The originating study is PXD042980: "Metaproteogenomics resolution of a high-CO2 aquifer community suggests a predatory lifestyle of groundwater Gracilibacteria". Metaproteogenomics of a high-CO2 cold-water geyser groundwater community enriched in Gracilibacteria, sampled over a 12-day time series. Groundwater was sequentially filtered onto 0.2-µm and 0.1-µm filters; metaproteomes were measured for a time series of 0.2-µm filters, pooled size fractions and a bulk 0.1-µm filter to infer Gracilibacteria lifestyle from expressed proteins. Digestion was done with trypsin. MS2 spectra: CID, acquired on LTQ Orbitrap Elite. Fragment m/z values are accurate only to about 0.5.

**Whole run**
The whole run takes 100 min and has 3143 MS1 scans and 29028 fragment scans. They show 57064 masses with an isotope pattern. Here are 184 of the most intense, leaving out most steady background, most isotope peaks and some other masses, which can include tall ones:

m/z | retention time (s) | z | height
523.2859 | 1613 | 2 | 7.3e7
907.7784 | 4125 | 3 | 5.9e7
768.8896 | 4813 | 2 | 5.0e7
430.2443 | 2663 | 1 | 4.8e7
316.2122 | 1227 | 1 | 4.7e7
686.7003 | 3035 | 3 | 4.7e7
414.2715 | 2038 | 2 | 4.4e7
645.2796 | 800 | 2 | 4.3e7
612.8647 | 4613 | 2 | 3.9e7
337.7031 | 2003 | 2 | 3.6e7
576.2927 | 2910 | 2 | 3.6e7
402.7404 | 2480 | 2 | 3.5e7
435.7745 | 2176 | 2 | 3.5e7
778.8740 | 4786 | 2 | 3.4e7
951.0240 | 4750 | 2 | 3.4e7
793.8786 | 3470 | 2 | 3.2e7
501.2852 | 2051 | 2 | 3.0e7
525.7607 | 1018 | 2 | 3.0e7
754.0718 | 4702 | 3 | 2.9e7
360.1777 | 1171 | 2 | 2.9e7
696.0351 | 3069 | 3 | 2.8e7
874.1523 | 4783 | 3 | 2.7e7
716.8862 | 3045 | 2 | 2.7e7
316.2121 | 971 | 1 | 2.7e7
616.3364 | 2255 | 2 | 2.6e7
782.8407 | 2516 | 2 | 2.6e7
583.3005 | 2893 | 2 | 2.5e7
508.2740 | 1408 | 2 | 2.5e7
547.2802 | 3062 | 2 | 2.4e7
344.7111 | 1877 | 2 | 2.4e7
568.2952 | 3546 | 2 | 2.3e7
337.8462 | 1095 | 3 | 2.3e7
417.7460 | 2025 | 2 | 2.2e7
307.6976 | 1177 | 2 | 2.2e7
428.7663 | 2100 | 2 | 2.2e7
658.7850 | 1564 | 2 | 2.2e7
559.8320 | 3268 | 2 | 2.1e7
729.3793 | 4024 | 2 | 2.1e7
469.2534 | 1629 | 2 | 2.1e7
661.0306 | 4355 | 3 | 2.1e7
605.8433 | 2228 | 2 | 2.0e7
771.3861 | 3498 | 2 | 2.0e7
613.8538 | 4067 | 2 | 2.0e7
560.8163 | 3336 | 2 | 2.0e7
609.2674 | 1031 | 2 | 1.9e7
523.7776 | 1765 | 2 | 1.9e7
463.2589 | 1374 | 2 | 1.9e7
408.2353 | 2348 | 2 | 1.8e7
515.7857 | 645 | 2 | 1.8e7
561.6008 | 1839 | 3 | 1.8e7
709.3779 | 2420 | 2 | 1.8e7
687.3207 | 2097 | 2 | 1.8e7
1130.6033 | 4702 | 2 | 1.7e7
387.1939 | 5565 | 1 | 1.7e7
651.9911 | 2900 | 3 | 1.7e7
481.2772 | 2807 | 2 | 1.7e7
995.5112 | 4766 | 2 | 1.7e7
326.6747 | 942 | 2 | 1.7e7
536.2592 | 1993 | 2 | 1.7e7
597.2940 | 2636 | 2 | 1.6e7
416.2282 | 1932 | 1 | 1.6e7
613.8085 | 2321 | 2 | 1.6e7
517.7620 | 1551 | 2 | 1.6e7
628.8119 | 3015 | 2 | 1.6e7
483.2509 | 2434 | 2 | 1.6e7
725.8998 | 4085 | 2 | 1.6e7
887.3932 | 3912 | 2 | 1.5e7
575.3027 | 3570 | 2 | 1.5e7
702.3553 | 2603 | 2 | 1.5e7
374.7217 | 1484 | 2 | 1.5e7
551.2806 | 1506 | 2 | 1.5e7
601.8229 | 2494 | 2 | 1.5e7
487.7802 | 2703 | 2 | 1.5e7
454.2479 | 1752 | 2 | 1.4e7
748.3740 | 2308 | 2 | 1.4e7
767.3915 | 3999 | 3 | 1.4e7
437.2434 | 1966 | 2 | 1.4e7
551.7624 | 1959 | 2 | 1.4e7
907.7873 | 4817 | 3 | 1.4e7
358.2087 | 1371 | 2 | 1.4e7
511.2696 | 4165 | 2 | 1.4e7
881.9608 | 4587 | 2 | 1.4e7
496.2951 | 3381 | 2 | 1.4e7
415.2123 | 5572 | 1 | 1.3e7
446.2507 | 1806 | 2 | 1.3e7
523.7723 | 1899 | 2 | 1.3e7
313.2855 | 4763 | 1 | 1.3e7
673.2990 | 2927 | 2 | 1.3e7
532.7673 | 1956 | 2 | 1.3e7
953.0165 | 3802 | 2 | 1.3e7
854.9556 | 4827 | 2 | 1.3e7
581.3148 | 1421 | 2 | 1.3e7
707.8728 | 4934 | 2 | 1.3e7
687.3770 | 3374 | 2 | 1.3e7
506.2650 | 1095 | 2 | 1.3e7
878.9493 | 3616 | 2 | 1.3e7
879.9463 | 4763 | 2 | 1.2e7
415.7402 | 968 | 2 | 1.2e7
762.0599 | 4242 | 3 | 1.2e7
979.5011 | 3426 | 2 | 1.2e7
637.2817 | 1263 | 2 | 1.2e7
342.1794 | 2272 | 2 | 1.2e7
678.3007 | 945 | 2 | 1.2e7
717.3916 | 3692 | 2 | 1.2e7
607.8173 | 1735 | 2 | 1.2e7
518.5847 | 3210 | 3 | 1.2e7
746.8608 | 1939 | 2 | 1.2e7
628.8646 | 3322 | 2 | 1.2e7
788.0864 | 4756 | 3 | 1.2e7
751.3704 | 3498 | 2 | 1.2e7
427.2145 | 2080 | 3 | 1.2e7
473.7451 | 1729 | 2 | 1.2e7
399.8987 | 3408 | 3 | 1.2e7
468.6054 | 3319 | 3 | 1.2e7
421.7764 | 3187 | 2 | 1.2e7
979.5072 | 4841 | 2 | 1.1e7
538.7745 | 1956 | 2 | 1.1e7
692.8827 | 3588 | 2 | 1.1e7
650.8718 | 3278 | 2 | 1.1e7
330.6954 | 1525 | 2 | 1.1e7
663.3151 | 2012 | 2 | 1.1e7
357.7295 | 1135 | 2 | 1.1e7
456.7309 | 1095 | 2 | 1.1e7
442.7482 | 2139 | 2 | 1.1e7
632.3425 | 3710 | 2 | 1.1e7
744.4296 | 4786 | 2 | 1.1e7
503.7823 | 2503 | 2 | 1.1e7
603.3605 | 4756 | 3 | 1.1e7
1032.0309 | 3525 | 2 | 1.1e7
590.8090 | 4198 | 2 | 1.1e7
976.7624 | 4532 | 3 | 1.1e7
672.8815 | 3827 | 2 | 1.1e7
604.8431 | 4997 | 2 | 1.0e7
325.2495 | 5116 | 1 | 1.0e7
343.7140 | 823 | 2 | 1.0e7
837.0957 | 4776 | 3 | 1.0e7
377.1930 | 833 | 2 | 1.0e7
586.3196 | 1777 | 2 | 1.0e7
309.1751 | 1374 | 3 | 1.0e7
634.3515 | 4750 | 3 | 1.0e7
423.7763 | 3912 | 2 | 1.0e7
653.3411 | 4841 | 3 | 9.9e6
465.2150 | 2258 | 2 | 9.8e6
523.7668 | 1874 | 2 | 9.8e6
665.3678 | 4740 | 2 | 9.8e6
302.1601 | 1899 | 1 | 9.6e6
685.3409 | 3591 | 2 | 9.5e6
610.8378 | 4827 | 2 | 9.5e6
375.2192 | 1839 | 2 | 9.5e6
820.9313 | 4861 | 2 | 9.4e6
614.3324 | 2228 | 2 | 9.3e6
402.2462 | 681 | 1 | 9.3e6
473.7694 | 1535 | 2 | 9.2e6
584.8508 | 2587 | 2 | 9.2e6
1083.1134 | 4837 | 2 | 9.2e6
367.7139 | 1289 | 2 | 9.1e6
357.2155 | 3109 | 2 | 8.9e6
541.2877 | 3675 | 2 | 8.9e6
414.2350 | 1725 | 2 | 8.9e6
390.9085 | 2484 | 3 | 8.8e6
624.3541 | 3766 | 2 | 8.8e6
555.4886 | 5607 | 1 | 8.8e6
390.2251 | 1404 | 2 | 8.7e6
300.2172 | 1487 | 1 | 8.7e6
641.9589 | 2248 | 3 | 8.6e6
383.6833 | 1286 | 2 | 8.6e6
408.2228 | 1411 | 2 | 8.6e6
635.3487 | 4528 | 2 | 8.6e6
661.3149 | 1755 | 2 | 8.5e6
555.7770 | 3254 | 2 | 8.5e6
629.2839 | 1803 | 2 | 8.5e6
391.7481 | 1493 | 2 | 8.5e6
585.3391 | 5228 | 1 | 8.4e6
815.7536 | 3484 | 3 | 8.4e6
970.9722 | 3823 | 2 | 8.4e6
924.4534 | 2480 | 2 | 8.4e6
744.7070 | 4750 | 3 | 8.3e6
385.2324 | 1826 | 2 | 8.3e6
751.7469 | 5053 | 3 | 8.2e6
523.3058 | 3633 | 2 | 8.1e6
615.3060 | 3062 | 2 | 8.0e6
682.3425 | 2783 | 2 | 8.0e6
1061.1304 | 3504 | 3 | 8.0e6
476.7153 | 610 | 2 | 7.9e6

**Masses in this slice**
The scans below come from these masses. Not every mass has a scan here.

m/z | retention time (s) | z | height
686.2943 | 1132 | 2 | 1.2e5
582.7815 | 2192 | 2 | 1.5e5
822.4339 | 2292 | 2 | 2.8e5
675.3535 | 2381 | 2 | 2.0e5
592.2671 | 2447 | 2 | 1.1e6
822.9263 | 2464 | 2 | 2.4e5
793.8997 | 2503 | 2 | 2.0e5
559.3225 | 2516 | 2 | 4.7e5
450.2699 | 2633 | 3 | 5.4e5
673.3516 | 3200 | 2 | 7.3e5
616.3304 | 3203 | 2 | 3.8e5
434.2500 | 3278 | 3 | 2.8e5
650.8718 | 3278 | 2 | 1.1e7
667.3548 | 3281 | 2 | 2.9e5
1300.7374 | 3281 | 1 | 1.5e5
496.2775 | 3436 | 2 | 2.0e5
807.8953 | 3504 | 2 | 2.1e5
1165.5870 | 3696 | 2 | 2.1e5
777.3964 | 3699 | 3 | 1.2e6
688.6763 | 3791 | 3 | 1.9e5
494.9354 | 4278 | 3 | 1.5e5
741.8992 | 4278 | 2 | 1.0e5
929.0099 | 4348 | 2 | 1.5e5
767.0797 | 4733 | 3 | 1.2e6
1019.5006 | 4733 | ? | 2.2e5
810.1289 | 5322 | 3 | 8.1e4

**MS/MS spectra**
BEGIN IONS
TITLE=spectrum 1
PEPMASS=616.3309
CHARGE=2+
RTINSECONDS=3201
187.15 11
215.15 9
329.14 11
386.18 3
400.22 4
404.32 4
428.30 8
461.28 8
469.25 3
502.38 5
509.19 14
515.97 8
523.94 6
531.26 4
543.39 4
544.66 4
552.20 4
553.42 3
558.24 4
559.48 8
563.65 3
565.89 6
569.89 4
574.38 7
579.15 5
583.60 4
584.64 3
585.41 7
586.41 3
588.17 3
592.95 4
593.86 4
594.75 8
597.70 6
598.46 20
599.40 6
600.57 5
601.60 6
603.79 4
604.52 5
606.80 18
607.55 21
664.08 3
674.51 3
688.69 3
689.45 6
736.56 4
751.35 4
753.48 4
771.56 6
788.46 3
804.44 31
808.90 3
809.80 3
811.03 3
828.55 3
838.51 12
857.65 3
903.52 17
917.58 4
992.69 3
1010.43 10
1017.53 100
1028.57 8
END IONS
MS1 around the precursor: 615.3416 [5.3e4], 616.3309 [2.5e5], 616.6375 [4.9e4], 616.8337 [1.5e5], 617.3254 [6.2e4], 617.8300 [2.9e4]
Peak identities: a_2 or y_2-NH3 at 187.15; b_2 at 215.15; b_3 at 329.14; a_4 at 400.22; y_4 at 404.32; b_4 at 428.30; y_5 at 461.28; y_10(2+) at 509.19; b_5 at 543.39; y_6 at 574.38; p-H2O(2+) at 607.55; y_7 at 689.45; b_7-H2O at 753.48; b_7 at 771.56; y_8 at 804.44; b_8 at 828.55; y_9 at 903.52; b_10-H2O at 1010.43; y_10 at 1017.53; b_10 at 1028.57
Candidate: TINVDDLGSLKG [near certain]

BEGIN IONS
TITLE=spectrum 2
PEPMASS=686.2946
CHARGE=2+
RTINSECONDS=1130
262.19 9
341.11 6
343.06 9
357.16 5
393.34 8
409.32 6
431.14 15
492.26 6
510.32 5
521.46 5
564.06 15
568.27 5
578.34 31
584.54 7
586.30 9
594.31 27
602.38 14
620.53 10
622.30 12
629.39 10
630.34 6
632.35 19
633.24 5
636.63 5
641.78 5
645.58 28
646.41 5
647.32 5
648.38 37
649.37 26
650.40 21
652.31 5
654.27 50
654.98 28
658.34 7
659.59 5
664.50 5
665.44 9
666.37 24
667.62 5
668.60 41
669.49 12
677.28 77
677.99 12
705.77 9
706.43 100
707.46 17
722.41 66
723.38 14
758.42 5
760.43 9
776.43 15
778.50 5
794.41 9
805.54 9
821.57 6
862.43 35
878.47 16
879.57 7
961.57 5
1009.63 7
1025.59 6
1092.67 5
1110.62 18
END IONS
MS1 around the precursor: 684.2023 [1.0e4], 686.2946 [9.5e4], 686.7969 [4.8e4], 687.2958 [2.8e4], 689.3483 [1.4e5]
Peak identities: b_3 or y_2 at 262.19; y_3 at 393.34; b_5-H2O at 492.26; b_5 at 510.32; y_4 at 521.46; y_5 at 578.34; y_12-H2O(2+) at 620.53; y_12(2+) at 629.39; y_6-NH3 at 632.35; y_6-NH3 M+1 at 633.24; b_7-H2O at 648.38; y_6 at 649.37; b_7 at 666.37; p-H2O(2+) at 677.28; y_7 at 706.43; y_7 M+1 at 707.46; b_8 at 723.38; b_9-H2O at 776.43; b_9 at 794.41; y_8 at 805.54; y_9 at 862.43; b_11-H2O at 961.57; y_10 at 1009.63; y_11 at 1110.62
Candidate: GGM[+15.9949]TM[+15.9949]GVGAGQMSR [very likely]; or GGMTM[+15.9949]GVGAGQM[+15.9949]SR [long shot]

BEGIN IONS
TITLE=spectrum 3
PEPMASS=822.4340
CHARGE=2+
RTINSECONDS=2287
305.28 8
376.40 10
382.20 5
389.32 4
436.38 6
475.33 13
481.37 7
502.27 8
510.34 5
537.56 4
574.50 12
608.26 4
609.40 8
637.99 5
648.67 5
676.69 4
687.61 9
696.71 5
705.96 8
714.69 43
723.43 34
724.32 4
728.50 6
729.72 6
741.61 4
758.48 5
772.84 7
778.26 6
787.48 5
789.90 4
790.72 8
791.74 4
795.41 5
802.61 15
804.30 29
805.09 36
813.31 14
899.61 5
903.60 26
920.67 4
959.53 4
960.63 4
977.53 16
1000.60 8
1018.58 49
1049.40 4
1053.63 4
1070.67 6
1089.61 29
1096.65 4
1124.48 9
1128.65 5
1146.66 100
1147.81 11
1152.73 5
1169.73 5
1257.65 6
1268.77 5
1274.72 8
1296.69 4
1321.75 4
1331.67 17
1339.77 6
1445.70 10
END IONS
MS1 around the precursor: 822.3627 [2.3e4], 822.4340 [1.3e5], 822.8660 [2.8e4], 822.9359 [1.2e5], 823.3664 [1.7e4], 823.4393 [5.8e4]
Peak identities: y_3 at 305.28; y_4 at 376.40; y_5 at 475.33; b_5-NH3 at 481.37; y_6 at 574.50; b_7-NH3 at 609.40; y_13(2+) at 637.99; y_7 at 687.61; y_15-H2O(2+) at 714.69; y_15(2+) or b_8-H2O at 723.43; y_8 at 802.61; p-H2O(2+) at 813.31; y_9 at 903.60; y_10-H2O at 1000.60; y_10 at 1018.58; b_11-NH3 at 1053.63; b_11 at 1070.67; y_11 at 1089.61; y_12-H2O at 1128.65; y_12 at 1146.66; y_12 M+1 at 1147.81; b_12-NH3 at 1152.73; b_12 at 1169.73; y_13-NH3 at 1257.65; b_13 at 1268.77; y_13 at 1274.72; b_14-H2O at 1321.75; y_14 at 1331.67; b_14 at 1339.77; y_15 at 1445.70
Candidate: VVNGQGADTDIVVASAK [near certain]

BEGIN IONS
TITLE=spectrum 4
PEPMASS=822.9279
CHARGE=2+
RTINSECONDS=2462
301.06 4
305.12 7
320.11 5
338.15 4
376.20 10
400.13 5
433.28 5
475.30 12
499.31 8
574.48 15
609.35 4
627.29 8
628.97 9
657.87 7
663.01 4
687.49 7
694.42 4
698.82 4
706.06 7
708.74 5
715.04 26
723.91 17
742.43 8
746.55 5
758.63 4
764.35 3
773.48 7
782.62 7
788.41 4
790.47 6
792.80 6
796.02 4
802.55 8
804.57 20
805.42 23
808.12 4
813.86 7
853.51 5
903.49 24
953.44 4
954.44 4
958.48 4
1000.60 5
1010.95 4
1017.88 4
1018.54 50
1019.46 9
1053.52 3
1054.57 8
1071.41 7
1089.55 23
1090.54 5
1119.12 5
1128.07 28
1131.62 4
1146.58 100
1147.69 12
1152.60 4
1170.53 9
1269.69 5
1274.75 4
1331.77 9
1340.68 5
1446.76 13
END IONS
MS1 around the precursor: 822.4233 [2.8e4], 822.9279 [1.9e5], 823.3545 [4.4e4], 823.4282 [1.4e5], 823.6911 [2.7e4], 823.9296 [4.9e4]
Against scan 3, the neutral mass is about 0.99 Da heavier. Shared peaks include scan 3's y_7, y_8, y_9, y_10, y_11, y_12, y_13 and y_14.
Peak identities: y_3 at 305.12; y_4 at 376.20; y_5 at 475.30; b_5 at 499.31; y_6 at 574.48; b_7-H2O at 609.35; b_7 at 627.29; y_13-H2O(2+) at 628.97; y_7 at 687.49; y_15-H2O(2+) at 715.04; y_15(2+) at 723.91; b_8 at 742.43; y_16(2+) at 773.48; y_8 at 802.55; y_9 at 903.49; b_10 at 958.48; y_10-H2O at 1000.60; y_10 at 1018.54; y_10 M+1 at 1019.46; b_11-H2O at 1053.52; b_11-NH3 at 1054.57; b_11 at 1071.41; y_11 at 1089.55; y_11 M+1 at 1090.54; y_12 at 1146.58; y_12 M+1 at 1147.69; b_12-H2O at 1152.60; b_12 at 1170.53; b_13 at 1269.69; y_13 at 1274.75; y_14 at 1331.77; b_14 at 1340.68; y_15 at 1446.76
Candidate: VVN[+0.9840]GQGADTDIVVASAK [near certain]

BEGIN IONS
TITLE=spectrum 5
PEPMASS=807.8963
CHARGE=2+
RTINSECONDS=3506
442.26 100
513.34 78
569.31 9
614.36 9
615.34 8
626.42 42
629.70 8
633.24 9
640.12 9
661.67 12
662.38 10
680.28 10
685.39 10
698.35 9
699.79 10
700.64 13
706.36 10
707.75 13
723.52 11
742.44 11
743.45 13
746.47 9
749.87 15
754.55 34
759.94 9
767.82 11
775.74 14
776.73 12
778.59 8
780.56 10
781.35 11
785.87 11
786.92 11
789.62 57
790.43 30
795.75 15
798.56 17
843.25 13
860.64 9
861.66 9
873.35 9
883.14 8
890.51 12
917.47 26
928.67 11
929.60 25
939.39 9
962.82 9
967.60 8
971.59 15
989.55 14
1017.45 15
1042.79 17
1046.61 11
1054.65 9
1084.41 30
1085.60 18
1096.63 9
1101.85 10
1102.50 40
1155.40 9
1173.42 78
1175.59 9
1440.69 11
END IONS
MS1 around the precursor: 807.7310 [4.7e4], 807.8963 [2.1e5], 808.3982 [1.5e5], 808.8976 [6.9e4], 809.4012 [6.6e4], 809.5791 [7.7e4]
Peak identities: y_4 at 442.26; y_5 at 513.34; b_4 at 569.31; y_6 at 626.42; b_5-H2O at 680.28; b_5 at 698.35; y_12(2+) at 743.45; y_7 at 754.55; b_6-H2O at 843.25; y_8 at 917.47; b_7 at 989.55; y_9 at 1046.61; b_8-H2O at 1084.41; b_8-H2O M+1 at 1085.60; b_8 at 1102.50; b_9 at 1173.42; y_10 at 1175.59; b_12 at 1440.69
Candidate: EYFEEYQIAPAVR [near certain]

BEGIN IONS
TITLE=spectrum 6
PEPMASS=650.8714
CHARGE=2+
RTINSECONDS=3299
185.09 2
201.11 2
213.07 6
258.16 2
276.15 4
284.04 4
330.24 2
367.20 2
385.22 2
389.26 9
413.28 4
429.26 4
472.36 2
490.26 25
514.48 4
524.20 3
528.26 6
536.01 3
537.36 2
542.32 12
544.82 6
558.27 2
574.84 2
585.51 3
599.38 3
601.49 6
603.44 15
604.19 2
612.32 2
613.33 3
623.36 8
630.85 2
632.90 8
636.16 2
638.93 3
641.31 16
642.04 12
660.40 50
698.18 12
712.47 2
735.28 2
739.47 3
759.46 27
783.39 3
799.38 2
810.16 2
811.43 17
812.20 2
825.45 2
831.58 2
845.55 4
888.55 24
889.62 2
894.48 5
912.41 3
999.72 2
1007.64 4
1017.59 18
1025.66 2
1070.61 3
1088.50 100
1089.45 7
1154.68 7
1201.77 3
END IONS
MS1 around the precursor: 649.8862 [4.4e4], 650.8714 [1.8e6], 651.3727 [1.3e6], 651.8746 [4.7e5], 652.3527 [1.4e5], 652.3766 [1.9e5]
Peak identities: a_2 at 185.09; b_2 at 213.07; y_2-H2O at 258.16; y_2 at 276.15; a_4 at 385.22; y_3 at 389.26; b_4 at 413.28; y_4 at 490.26; b_5-H2O at 524.20; b_5 at 542.32; y_10(2+) at 544.82; y_11(2+) at 601.49; y_5 at 603.44; a_6 at 613.33; b_6-H2O at 623.36; b_6 at 641.31; p-H2O(2+) at 642.04; y_6 at 660.40; b_7 at 698.18; y_7 at 759.46; b_8 at 811.43; y_8 at 888.55; y_8 M+1 at 889.62; b_9-H2O at 894.48; b_9 at 912.41; b_10-H2O at 1007.64; y_9 at 1017.59; b_10 at 1025.66; y_10-H2O at 1070.61; y_10 at 1088.50; y_10 M+1 at 1089.45; b_11 at 1154.68; y_11 at 1201.77
Candidate: VIAEEVGLTLEK [near certain]

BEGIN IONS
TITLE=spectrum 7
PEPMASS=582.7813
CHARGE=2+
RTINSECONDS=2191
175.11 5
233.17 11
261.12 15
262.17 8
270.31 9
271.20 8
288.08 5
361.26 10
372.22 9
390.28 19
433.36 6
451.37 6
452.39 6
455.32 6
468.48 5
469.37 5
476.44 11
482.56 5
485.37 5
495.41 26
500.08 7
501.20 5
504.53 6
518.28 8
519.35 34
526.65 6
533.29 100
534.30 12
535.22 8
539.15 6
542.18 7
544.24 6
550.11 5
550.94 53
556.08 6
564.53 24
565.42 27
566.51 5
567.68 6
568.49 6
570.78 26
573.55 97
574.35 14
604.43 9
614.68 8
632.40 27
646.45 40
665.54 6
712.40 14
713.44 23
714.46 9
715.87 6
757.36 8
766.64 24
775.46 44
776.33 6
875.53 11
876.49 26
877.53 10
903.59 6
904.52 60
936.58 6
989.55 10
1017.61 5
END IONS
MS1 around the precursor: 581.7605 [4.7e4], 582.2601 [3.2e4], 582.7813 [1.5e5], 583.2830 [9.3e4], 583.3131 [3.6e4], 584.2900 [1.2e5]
Peak identities: y_1 at 175.11; a_2 at 233.17; b_2 at 261.12; y_3 at 361.26; b_3-H2O at 372.22; b_3 at 390.28; y_4 at 476.44; b_4 at 519.35; y_5 at 533.29; y_5 M+1 at 534.30; p-H2O(2+) at 573.55; a_5 at 604.43; b_5 at 632.40; y_6 at 646.45; y_7 at 775.46; y_7 M+1 at 776.33; a_8 at 875.53; b_8 at 903.59; y_8 at 904.52; y_9 at 1017.61
Candidate: M[+15.9949]LEEIGDVSR [near certain]

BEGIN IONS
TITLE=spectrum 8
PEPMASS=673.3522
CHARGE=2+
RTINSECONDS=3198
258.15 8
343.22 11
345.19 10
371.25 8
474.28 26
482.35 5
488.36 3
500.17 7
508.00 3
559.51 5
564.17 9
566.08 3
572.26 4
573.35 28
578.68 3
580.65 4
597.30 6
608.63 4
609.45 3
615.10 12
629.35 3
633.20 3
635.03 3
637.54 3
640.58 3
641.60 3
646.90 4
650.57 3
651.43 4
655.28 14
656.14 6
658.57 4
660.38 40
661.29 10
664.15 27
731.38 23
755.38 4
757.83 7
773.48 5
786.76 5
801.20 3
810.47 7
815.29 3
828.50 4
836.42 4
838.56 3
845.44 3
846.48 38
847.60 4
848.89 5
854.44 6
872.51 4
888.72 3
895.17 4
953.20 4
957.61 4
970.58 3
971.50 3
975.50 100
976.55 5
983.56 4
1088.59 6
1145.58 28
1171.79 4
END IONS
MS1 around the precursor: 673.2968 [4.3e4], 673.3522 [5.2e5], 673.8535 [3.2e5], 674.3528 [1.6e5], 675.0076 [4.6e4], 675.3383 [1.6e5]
Peak identities: b_3 at 258.15; a_4 at 343.22; y_3 at 345.19; b_4 at 371.25; y_4 at 474.28; b_5-H2O at 482.35; y_5 at 573.35; b_6-H2O at 597.30; y_6 at 660.38; y_6 M+1 at 661.29; p-H2O(2+) at 664.15; y_7 at 731.38; b_8-H2O at 755.38; b_8 at 773.48; y_8-H2O at 828.50; y_8 at 846.48; y_8 M+1 at 847.60; b_9-H2O at 854.44; b_9 at 872.51; y_9 at 975.50; y_9 M+1 at 976.55; b_10-H2O at 983.56; y_10 at 1088.59; y_11 at 1145.58
Candidate: SLGIEDASVQ[+0.9840]GLR [near certain]

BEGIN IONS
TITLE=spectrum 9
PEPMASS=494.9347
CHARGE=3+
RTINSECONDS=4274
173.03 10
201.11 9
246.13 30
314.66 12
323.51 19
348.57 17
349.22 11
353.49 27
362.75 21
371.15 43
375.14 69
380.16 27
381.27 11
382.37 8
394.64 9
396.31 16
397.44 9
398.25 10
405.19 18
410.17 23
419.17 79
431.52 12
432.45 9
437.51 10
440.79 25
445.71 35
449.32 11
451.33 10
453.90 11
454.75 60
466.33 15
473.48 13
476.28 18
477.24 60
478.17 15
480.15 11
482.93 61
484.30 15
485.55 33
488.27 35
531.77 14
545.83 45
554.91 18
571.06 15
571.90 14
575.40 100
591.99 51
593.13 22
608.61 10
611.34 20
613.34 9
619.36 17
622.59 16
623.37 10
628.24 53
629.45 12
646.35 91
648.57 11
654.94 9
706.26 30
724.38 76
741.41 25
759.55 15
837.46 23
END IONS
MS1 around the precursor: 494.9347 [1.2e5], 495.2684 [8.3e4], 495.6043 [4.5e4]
Peak identities: y_2 at 246.13; b_7(2+) at 362.75; y_3 at 375.14; y_7(2+) at 380.16; b_8(2+) at 419.17; b_9-H2O(2+) at 445.71; b_9(2+) at 454.75; y_4 at 488.27; b_11-H2O(2+) at 545.83; b_11(2+) at 554.91; y_5 at 575.40; b_6 at 611.34; b_12(2+) at 619.36; y_6 at 646.35; b_13(2+) at 654.94; b_7 at 724.38; b_8 at 837.46
Candidate: GHSLESILASIEAR [near certain]

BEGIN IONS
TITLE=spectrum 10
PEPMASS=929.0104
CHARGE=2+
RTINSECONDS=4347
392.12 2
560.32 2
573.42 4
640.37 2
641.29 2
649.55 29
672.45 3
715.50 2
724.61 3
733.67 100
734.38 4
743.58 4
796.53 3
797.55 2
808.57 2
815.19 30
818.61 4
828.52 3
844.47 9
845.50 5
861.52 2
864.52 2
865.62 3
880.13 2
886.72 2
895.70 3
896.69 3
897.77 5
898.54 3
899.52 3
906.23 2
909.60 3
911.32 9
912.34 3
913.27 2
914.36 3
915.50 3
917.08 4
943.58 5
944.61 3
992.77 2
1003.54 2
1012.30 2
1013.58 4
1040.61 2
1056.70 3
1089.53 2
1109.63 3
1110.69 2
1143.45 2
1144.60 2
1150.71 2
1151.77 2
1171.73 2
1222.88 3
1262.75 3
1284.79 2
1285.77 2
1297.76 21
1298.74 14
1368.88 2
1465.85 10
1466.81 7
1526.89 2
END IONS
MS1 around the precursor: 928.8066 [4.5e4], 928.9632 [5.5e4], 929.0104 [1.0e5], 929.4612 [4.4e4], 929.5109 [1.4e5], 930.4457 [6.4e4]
Peak identities: b_5 at 560.32; y_5 at 573.42; y_13(2+) at 649.55; y_6 at 672.45; y_15(2+) at 733.67; y_7 at 743.58; y_16(2+) at 815.19; y_8 at 844.47; y_8 M+1 at 845.50; b_9 at 914.36; y_9 at 943.58; y_9 M+1 at 944.61; b_10 at 1013.58; y_10 at 1056.70; b_13 at 1284.79; b_13 M+1 at 1285.77; y_13 at 1297.76; y_13 M+1 at 1298.74; y_15 at 1465.85; y_15 M+1 at 1466.81
Candidate: DLYPAPGSLVTAVQLQGK [near certain]

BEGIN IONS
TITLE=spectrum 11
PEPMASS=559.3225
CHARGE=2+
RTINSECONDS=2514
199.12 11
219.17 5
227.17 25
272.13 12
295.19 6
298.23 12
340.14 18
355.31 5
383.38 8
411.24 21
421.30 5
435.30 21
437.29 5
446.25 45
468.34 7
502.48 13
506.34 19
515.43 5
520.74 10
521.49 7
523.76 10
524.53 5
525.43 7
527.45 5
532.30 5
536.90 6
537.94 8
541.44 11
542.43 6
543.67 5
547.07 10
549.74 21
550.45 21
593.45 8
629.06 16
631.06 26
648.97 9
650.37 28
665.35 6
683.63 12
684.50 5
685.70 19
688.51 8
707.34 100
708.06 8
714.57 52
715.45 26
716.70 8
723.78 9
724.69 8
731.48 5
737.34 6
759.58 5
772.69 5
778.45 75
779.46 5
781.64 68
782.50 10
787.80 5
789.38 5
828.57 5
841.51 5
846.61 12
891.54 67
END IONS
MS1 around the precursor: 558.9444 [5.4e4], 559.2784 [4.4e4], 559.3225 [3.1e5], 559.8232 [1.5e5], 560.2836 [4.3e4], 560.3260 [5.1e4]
Peak identities: a_2 at 199.12; b_2 at 227.17; y_2 at 272.13; b_3 at 340.14; a_4 at 383.38; b_4 at 411.24; y_3 at 435.30; y_9(2+) at 446.25; b_5 at 468.34; y_4 at 506.34; b_6 at 525.43; p-H2O(2+) at 550.45; y_5 at 593.45; y_6 at 650.37; b_8-H2O at 665.35; b_8 at 683.63; b_8 M+1 at 684.50; y_7 at 707.34; y_8 at 778.45; y_8 M+1 at 779.46; b_9-H2O at 828.57; b_9 at 846.61; y_9 at 891.54
Candidate: LIIAGGSAYPR [near certain]

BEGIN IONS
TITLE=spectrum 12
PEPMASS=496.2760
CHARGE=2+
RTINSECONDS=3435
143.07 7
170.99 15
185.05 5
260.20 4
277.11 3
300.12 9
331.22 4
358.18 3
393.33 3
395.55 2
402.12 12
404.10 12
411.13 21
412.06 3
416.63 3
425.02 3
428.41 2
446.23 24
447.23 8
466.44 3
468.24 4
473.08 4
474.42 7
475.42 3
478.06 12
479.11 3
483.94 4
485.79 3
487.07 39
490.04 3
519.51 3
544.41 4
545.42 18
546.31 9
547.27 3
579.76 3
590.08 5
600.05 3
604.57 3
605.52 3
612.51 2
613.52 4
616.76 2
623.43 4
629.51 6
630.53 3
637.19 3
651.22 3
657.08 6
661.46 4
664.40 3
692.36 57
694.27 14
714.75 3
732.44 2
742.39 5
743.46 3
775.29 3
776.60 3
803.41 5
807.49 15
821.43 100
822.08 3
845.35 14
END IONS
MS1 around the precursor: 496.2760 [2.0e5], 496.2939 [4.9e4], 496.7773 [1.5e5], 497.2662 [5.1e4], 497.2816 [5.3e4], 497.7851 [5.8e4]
Peak identities: a_2 at 143.07; b_2 at 170.99; y_2 at 260.20; b_3 at 300.12; y_3 at 331.22; y_7(2+) at 411.13; y_4 at 446.23; b_4 at 447.23; p-H2O(2+) at 487.07; y_5 at 545.42; b_5 at 546.31; b_5 M+1 at 547.27; y_6 at 692.36; b_7 at 732.44; y_7-H2O at 803.41; y_7 at 821.43; b_8 at 845.35
Candidate: GIEFVDAIK [near certain]

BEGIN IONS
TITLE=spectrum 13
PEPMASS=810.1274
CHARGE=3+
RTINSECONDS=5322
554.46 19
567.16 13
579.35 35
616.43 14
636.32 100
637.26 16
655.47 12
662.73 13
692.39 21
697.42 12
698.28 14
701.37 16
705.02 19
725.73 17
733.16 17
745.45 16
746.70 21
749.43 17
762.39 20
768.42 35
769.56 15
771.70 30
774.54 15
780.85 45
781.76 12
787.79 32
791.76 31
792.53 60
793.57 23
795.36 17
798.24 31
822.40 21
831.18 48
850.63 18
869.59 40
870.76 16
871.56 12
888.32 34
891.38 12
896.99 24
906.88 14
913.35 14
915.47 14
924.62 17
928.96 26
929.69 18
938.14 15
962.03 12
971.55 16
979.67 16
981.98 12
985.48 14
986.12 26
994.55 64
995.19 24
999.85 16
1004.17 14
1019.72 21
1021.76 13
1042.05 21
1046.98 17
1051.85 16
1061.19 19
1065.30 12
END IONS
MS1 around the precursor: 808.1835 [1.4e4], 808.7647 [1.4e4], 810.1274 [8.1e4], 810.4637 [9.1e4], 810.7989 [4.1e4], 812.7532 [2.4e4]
Peak identities: b_5 at 554.46; y_5 at 579.35; y_6 at 636.32; y_6 M+1 at 637.26; y_7 at 749.43; b_7 at 768.42; b_7 M+1 at 769.56; y_15(2+) or b_15-H2O(2+) at 780.85; y_16(2+) at 831.18; b_8 at 869.59; b_8 M+1 at 870.76; y_18(2+) at 938.14; y_19(2+) at 994.55
Candidate: DVLLLDVTPLSLGIETLGGVFTR [very likely]

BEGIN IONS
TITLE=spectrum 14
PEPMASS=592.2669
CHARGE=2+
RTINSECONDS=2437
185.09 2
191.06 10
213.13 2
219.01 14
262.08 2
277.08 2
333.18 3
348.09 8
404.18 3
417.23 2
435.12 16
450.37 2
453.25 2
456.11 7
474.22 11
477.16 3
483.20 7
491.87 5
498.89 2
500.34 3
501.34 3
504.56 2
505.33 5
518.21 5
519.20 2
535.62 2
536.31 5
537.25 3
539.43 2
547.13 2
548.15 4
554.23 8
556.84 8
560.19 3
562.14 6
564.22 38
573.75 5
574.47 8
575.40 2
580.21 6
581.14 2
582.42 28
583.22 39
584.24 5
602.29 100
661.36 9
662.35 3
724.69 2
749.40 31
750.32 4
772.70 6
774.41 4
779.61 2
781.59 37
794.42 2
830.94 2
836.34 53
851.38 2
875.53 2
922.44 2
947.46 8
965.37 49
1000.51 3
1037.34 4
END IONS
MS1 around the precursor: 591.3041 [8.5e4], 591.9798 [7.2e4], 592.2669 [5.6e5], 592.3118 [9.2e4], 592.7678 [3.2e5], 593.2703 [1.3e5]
Peak identities: a_2 at 191.06; b_2 at 219.01; y_2 at 262.08; y_3 at 333.18; b_3 at 348.09; b_4-H2O at 417.23; b_4 at 435.12; y_9-H2O(2+) at 474.22; y_9(2+) at 483.20; y_5 at 505.33; a_5 at 554.23; y_10(2+) at 556.84; b_5-H2O at 564.22; p-H2O(2+) at 583.22; y_6 at 602.29; b_6-H2O at 661.36; b_6-H2O M+1 at 662.35; y_7 at 749.40; y_7 M+1 at 750.32; y_8 at 836.34; b_8 at 851.38; b_9 at 922.44; y_9-H2O at 947.46; y_9 at 965.37; b_10 at 1037.34
Candidate: AFESFPGDADK [near certain]

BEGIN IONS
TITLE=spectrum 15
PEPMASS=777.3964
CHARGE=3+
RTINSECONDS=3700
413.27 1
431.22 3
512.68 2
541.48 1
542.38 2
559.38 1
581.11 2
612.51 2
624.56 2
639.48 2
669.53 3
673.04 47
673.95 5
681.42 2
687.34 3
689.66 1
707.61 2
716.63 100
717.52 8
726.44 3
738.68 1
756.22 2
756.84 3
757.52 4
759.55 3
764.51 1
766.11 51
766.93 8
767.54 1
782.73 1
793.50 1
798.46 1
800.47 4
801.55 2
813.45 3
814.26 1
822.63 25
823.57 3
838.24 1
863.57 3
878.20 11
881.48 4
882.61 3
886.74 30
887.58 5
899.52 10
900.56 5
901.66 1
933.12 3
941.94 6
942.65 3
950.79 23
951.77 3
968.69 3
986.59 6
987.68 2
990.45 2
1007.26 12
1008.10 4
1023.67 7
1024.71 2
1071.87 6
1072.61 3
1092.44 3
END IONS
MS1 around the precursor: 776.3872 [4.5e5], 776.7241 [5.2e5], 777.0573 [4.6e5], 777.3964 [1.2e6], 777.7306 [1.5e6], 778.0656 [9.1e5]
Peak identities: b_4 at 431.22; y_10(2+) at 581.11; y_12(2+) at 673.04; b_6 at 687.34; y_13(2+) at 716.63; y_6 at 726.44; b_14(2+) at 759.55; y_14(2+) at 766.11; b_7 at 800.47; b_7 M+1 at 801.55; y_7 at 813.45; y_7 M+1 at 814.26; y_15(2+) at 822.63; b_8-H2O at 881.48; y_16(2+) at 886.74; b_8 at 899.52; b_8 M+1 at 900.56; y_17(2+) at 950.79; b_9 at 986.59; b_9 M+1 at 987.68; y_18(2+) at 1007.26; y_9 at 1023.67; y_9 M+1 at 1024.71; y_19(2+) at 1071.87
Candidate: TSELQQLVSPSHPLSSPGYFR [near certain]

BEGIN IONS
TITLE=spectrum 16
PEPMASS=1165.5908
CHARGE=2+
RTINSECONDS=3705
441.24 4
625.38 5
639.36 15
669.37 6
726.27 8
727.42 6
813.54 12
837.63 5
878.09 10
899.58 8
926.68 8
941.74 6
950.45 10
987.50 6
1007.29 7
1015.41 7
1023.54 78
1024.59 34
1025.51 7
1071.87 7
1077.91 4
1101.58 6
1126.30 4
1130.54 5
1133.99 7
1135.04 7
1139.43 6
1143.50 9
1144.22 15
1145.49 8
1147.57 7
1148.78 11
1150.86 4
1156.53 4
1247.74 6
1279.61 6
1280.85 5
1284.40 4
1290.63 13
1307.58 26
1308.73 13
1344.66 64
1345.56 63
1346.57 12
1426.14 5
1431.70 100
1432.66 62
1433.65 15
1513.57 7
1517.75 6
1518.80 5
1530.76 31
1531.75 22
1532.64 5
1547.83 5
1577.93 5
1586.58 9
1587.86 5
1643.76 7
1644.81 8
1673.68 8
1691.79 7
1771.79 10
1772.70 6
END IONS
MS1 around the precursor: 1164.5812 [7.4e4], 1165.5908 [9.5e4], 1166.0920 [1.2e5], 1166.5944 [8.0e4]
Same neutral mass as scan 15, at another charge and at about the same time. Recurring here: scan 15's b_8, y_6, y_9, y_17(2+) and y_18(2+).
Peak identities: y_5 at 639.36; b_6-H2O at 669.37; y_6 at 726.27; y_7 or y_15-H2O(2+) at 813.54; b_8 at 899.58; y_8 at 926.68; y_17(2+) at 950.45; y_18(2+) at 1007.29; y_9 at 1023.54; y_9 M+1 at 1024.59; y_10-NH3 at 1143.50; p-H2O(2+) at 1156.53; y_11 at 1247.74; a_12 at 1279.61; b_12-NH3 at 1290.63; b_12 at 1307.58; b_12 M+1 at 1308.73; y_12 at 1344.66; y_12 M+1 at 1345.56; y_13 at 1431.70; y_13 M+1 at 1432.66; b_14 at 1517.75; b_14 M+1 at 1518.80; y_14 at 1530.76; y_14 M+1 at 1531.75; b_15-NH3 at 1587.86; y_15 at 1643.76; y_15 M+1 at 1644.81; b_16-H2O at 1673.68; b_16 at 1691.79; y_16 or b_17-NH3 at 1771.79
Candidate: TSELQQLVSPSHPLSSPGYFR [near certain]

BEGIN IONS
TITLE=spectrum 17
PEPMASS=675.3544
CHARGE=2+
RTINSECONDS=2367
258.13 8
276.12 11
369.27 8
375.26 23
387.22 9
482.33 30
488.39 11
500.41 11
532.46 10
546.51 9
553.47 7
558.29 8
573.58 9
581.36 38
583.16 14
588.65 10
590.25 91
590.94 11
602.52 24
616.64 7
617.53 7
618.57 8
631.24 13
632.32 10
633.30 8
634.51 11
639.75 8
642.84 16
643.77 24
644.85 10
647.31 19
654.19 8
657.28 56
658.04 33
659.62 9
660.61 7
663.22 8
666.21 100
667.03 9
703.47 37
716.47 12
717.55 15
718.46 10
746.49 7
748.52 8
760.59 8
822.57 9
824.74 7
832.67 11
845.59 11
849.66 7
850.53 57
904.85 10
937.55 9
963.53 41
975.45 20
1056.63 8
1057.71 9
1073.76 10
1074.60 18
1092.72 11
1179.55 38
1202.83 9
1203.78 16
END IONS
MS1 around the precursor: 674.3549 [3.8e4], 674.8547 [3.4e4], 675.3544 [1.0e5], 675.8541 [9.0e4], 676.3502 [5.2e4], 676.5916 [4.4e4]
Peak identities: y_2 at 276.12; b_4-H2O at 369.27; y_3 at 375.26; b_4 at 387.22; b_5-H2O or y_8(2+) at 482.33; y_4 at 488.39; b_5 at 500.41; y_10-H2O(2+) at 581.36; y_10(2+) at 590.25; y_5 at 602.52; b_6 at 647.31; p-H2O(2+) at 666.21; y_6 at 703.47; b_7 at 748.52; y_7 at 850.53; y_8 at 963.53; b_9 at 975.45; b_10-H2O at 1056.63; b_10 at 1074.60; y_9 at 1092.72; y_10 at 1179.55; b_11 at 1203.78
Candidate: AVSELM[+15.9949]TNIVEK [near certain]

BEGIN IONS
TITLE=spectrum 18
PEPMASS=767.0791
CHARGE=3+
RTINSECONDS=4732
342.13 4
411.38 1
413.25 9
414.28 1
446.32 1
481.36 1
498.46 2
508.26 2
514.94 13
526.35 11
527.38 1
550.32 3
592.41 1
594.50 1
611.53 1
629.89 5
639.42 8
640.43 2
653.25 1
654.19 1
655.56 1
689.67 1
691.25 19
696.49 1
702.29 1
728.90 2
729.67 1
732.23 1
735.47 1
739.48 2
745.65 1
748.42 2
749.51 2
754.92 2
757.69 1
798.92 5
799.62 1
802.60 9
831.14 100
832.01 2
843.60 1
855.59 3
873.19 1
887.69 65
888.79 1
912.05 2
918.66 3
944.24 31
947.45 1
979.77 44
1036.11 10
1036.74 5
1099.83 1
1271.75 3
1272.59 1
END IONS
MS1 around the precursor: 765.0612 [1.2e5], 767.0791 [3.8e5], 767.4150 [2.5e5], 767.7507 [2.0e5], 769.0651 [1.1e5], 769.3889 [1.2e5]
Peak identities: b_3 at 342.13; b_4 at 413.25; b_4 M+1 at 414.28; y_9(2+) at 514.94; b_5 at 526.35; b_5 M+1 at 527.38; y_10(2+) at 550.32; y_17(3+) at 629.89; b_6 at 639.42; b_6 M+1 at 640.43; y_19(3+) at 691.25; b_14(2+) at 749.51; y_14(2+) or y_7 at 802.60; y_15(2+) at 831.14; y_16(2+) at 887.69; b_17-H2O(2+) at 918.66; y_17(2+) at 944.24; y_18(2+) at 979.77; y_19(2+) at 1036.11; b_12 at 1271.75; b_12 M+1 at 1272.59
Candidate: DIIAILGM[+15.9949]DELAPEDKLTVAR [very likely]

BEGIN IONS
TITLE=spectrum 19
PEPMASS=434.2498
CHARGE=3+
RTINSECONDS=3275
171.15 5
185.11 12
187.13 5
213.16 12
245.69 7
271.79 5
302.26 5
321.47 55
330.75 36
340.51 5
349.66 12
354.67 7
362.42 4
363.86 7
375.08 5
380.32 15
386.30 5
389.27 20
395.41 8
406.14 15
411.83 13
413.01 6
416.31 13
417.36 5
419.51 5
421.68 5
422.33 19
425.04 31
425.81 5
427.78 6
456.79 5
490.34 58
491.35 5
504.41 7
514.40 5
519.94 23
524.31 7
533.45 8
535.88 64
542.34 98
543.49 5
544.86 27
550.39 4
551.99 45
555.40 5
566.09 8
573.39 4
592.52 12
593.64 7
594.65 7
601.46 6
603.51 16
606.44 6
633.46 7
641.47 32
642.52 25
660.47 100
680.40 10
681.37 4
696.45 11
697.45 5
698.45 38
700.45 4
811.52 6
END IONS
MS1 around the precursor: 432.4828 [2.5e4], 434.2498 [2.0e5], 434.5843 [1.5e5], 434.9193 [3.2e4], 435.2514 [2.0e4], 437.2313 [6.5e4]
Same neutral mass as scan 6, in a different charge state and at about the same time. Recurring here: scan 6's b_7, b_8, y_3, y_4, y_5, y_6, y_10(2+) and y_11(2+).
Peak identities: b_2 at 213.16; b_6(2+) at 321.47; y_6(2+) at 330.75; b_7(2+) at 349.66; y_7(2+) at 380.32; y_3 at 389.27; b_8(2+) at 406.14; b_9(2+) at 456.79; y_4 at 490.34; y_4 M+1 at 491.35; b_5-H2O at 524.31; b_5 at 542.34; b_5 M+1 at 543.49; y_10(2+) at 544.86; y_11-H2O(2+) at 592.52; y_11(2+) at 601.46; y_5 at 603.51; b_6 at 641.47; y_6 at 660.47; b_7-H2O at 680.40; b_7-H2O M+1 at 681.37; b_7 at 698.45; b_8 at 811.52
Candidate: VIAEEVGLTLEK [near certain]

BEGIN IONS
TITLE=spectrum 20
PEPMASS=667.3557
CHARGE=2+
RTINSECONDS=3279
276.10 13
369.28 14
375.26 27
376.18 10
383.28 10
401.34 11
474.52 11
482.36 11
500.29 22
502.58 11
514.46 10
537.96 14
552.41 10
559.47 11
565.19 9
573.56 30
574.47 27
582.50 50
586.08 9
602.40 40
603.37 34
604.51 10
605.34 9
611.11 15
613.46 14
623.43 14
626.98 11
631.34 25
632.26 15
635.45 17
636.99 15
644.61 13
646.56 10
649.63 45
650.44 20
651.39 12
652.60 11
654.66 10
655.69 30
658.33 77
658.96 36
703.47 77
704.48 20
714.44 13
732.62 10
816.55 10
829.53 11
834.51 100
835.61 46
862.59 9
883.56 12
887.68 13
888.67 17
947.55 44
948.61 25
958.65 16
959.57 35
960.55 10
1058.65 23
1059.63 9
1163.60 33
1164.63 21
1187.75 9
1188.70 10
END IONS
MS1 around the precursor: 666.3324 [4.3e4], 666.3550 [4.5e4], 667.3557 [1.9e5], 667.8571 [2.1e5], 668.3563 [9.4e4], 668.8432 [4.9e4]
Against scan 17, the neutral mass is about 16.00 Da lighter. The peaks in common include that scan's b_5, y_2, y_3, y_5 and y_6. Moved by the same mass: that scan's b_6 to 631.34, b_9 to 959.57, b_10 to 1058.65, b_11 to 1187.75, y_7 to 834.51.
Peak identities: y_2 at 276.10; b_4-H2O at 369.28; y_3 at 375.26; y_3 M+1 at 376.18; y_8(2+) at 474.52; b_5-H2O at 482.36; b_5 at 500.29; y_10(2+) at 582.50; y_5 at 602.40; b_6 at 631.34; p-H2O(2+) at 658.33; y_6 at 703.47; y_6 M+1 at 704.48; b_7-H2O at 714.44; y_7 at 834.51; y_7 M+1 at 835.61; y_8 at 947.55; y_8 M+1 at 948.61; b_9 at 959.57; b_9 M+1 at 960.55; b_10 at 1058.65; b_10 M+1 at 1059.63; y_10 at 1163.60; y_10 M+1 at 1164.63; b_11 at 1187.75
Candidate: AVSELMTNIVEK [near certain]

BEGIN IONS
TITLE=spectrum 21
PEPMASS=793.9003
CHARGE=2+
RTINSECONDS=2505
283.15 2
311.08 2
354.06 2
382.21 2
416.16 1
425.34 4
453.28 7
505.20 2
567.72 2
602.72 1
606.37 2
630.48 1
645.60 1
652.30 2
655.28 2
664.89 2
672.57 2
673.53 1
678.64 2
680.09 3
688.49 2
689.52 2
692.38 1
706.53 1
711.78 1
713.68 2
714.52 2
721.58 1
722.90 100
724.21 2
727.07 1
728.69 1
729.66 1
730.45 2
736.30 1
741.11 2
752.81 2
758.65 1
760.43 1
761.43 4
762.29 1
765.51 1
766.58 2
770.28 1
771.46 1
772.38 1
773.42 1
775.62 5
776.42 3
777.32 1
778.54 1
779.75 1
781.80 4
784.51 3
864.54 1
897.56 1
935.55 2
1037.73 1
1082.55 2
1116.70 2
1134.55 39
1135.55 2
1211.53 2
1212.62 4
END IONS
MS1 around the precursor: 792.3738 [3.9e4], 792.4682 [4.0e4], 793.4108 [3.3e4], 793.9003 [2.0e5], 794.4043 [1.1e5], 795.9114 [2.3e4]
Peak identities: a_6 at 425.34; b_6 at 453.28; y_4 at 505.20; y_5 at 652.30; y_14(2+) at 722.90; y_10 at 1134.55; y_10 M+1 at 1135.55
Candidate: AAPGGVPSQVAFSQDR [near certain]

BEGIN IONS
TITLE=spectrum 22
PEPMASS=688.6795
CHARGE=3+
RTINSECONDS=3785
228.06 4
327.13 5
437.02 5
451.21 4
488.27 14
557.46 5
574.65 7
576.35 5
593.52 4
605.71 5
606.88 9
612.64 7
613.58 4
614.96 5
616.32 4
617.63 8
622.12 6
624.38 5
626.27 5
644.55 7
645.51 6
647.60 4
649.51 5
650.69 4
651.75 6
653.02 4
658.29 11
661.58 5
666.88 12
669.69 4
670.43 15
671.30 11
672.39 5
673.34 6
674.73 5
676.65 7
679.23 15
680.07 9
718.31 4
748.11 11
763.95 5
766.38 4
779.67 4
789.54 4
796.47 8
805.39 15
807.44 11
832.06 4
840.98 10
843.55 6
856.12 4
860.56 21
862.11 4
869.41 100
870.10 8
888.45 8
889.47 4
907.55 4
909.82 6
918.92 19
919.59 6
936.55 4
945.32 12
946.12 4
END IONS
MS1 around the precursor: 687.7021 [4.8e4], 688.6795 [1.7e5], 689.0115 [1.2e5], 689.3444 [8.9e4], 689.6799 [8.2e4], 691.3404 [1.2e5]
Peak identities: b_3 at 228.06; b_4 at 327.13; y_3 at 451.21; b_14(2+) at 576.35; a_9 at 670.43; y_14(2+) at 748.11; b_17(2+) at 763.95; y_6 at 766.38; y_15-H2O(2+) at 796.47; y_15(2+) at 805.39; b_18(2+) at 807.44; y_16(2+) at 840.98; y_17-H2O(2+) at 860.56; y_17(2+) at 869.41; y_18(2+) at 918.92; b_20(2+) at 945.32
Candidate: GGLVGADGATHAGSFDLSYLR [near certain]

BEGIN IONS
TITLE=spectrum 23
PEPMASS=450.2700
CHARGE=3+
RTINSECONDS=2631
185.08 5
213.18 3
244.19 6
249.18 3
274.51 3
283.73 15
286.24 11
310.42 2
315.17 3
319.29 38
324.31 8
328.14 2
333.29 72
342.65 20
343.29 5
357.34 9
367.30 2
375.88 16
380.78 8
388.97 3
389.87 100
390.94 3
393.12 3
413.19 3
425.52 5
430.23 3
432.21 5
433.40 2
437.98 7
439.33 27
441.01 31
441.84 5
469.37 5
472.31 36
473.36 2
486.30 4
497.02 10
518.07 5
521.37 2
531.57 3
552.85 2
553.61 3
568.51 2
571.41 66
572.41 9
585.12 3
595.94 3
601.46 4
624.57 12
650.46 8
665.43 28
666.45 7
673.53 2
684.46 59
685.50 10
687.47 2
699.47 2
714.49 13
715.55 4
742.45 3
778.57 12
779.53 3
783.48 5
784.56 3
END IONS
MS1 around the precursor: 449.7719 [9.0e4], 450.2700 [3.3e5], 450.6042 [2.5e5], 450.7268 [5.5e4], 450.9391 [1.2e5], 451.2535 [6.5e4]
Peak identities: y_2 at 244.19; b_6(2+) at 283.73; b_3 at 315.17; b_7-H2O(2+) at 324.31; b_7(2+) at 333.29; y_6(2+) at 342.65; y_3 at 357.34; b_9(2+) at 439.33; y_8(2+) at 441.01; y_4 at 472.31; y_4 M+1 at 473.36; b_10(2+) at 497.02; y_11(2+) at 595.94; y_12(2+) at 624.57; b_7 at 665.43; b_7 M+1 at 666.45; y_6 at 684.46; y_6 M+1 at 685.50; y_7 at 783.48; y_7 M+1 at 784.56
Candidate: TGRPGPVVIDLPK [toss-up]

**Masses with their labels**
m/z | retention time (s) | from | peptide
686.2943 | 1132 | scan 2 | GGM[+15.9949]TM[+15.9949]GVGAGQMSR (site uncertain)
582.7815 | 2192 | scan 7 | M[+15.9949]LEEIGDVSR
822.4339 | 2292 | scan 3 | VVNGQGADTDIVVASAK
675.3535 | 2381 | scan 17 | AVSELM[+15.9949]TNIVEK
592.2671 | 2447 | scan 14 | AFESFPGDADK
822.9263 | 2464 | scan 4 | VVN[+0.9840]GQGADTDIVVASAK
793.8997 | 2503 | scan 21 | AAPGGVPSQVAFSQDR
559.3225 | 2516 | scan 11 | LIIAGGSAYPR
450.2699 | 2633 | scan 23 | TGRPGPVVIDLPK (uncertain)
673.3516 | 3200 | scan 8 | SLGIEDASVQ[+0.9840]GLR
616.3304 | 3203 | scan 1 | TINVDDLGSLKG
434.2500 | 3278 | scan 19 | VIAEEVGLTLEK
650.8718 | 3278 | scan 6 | VIAEEVGLTLEK
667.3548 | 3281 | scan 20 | AVSELMTNIVEK
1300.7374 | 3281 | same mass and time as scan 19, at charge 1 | VIAEEVGLTLEK
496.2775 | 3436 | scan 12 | GIEFVDAIK
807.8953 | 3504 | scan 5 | EYFEEYQIAPAVR
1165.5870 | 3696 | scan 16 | TSELQQLVSPSHPLSSPGYFR
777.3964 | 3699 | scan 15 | TSELQQLVSPSHPLSSPGYFR
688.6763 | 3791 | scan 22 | GGLVGADGATHAGSFDLSYLR
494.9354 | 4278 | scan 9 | GHSLESILASIEAR
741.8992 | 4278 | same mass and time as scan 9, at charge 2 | GHSLESILASIEAR
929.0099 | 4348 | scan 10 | DLYPAPGSLVTAVQLQGK
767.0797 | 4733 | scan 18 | DIIAILGM[+15.9949]DELAPEDKLTVAR
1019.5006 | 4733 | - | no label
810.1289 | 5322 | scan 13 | DVLLLDVTPLSLGIETLGGVFTR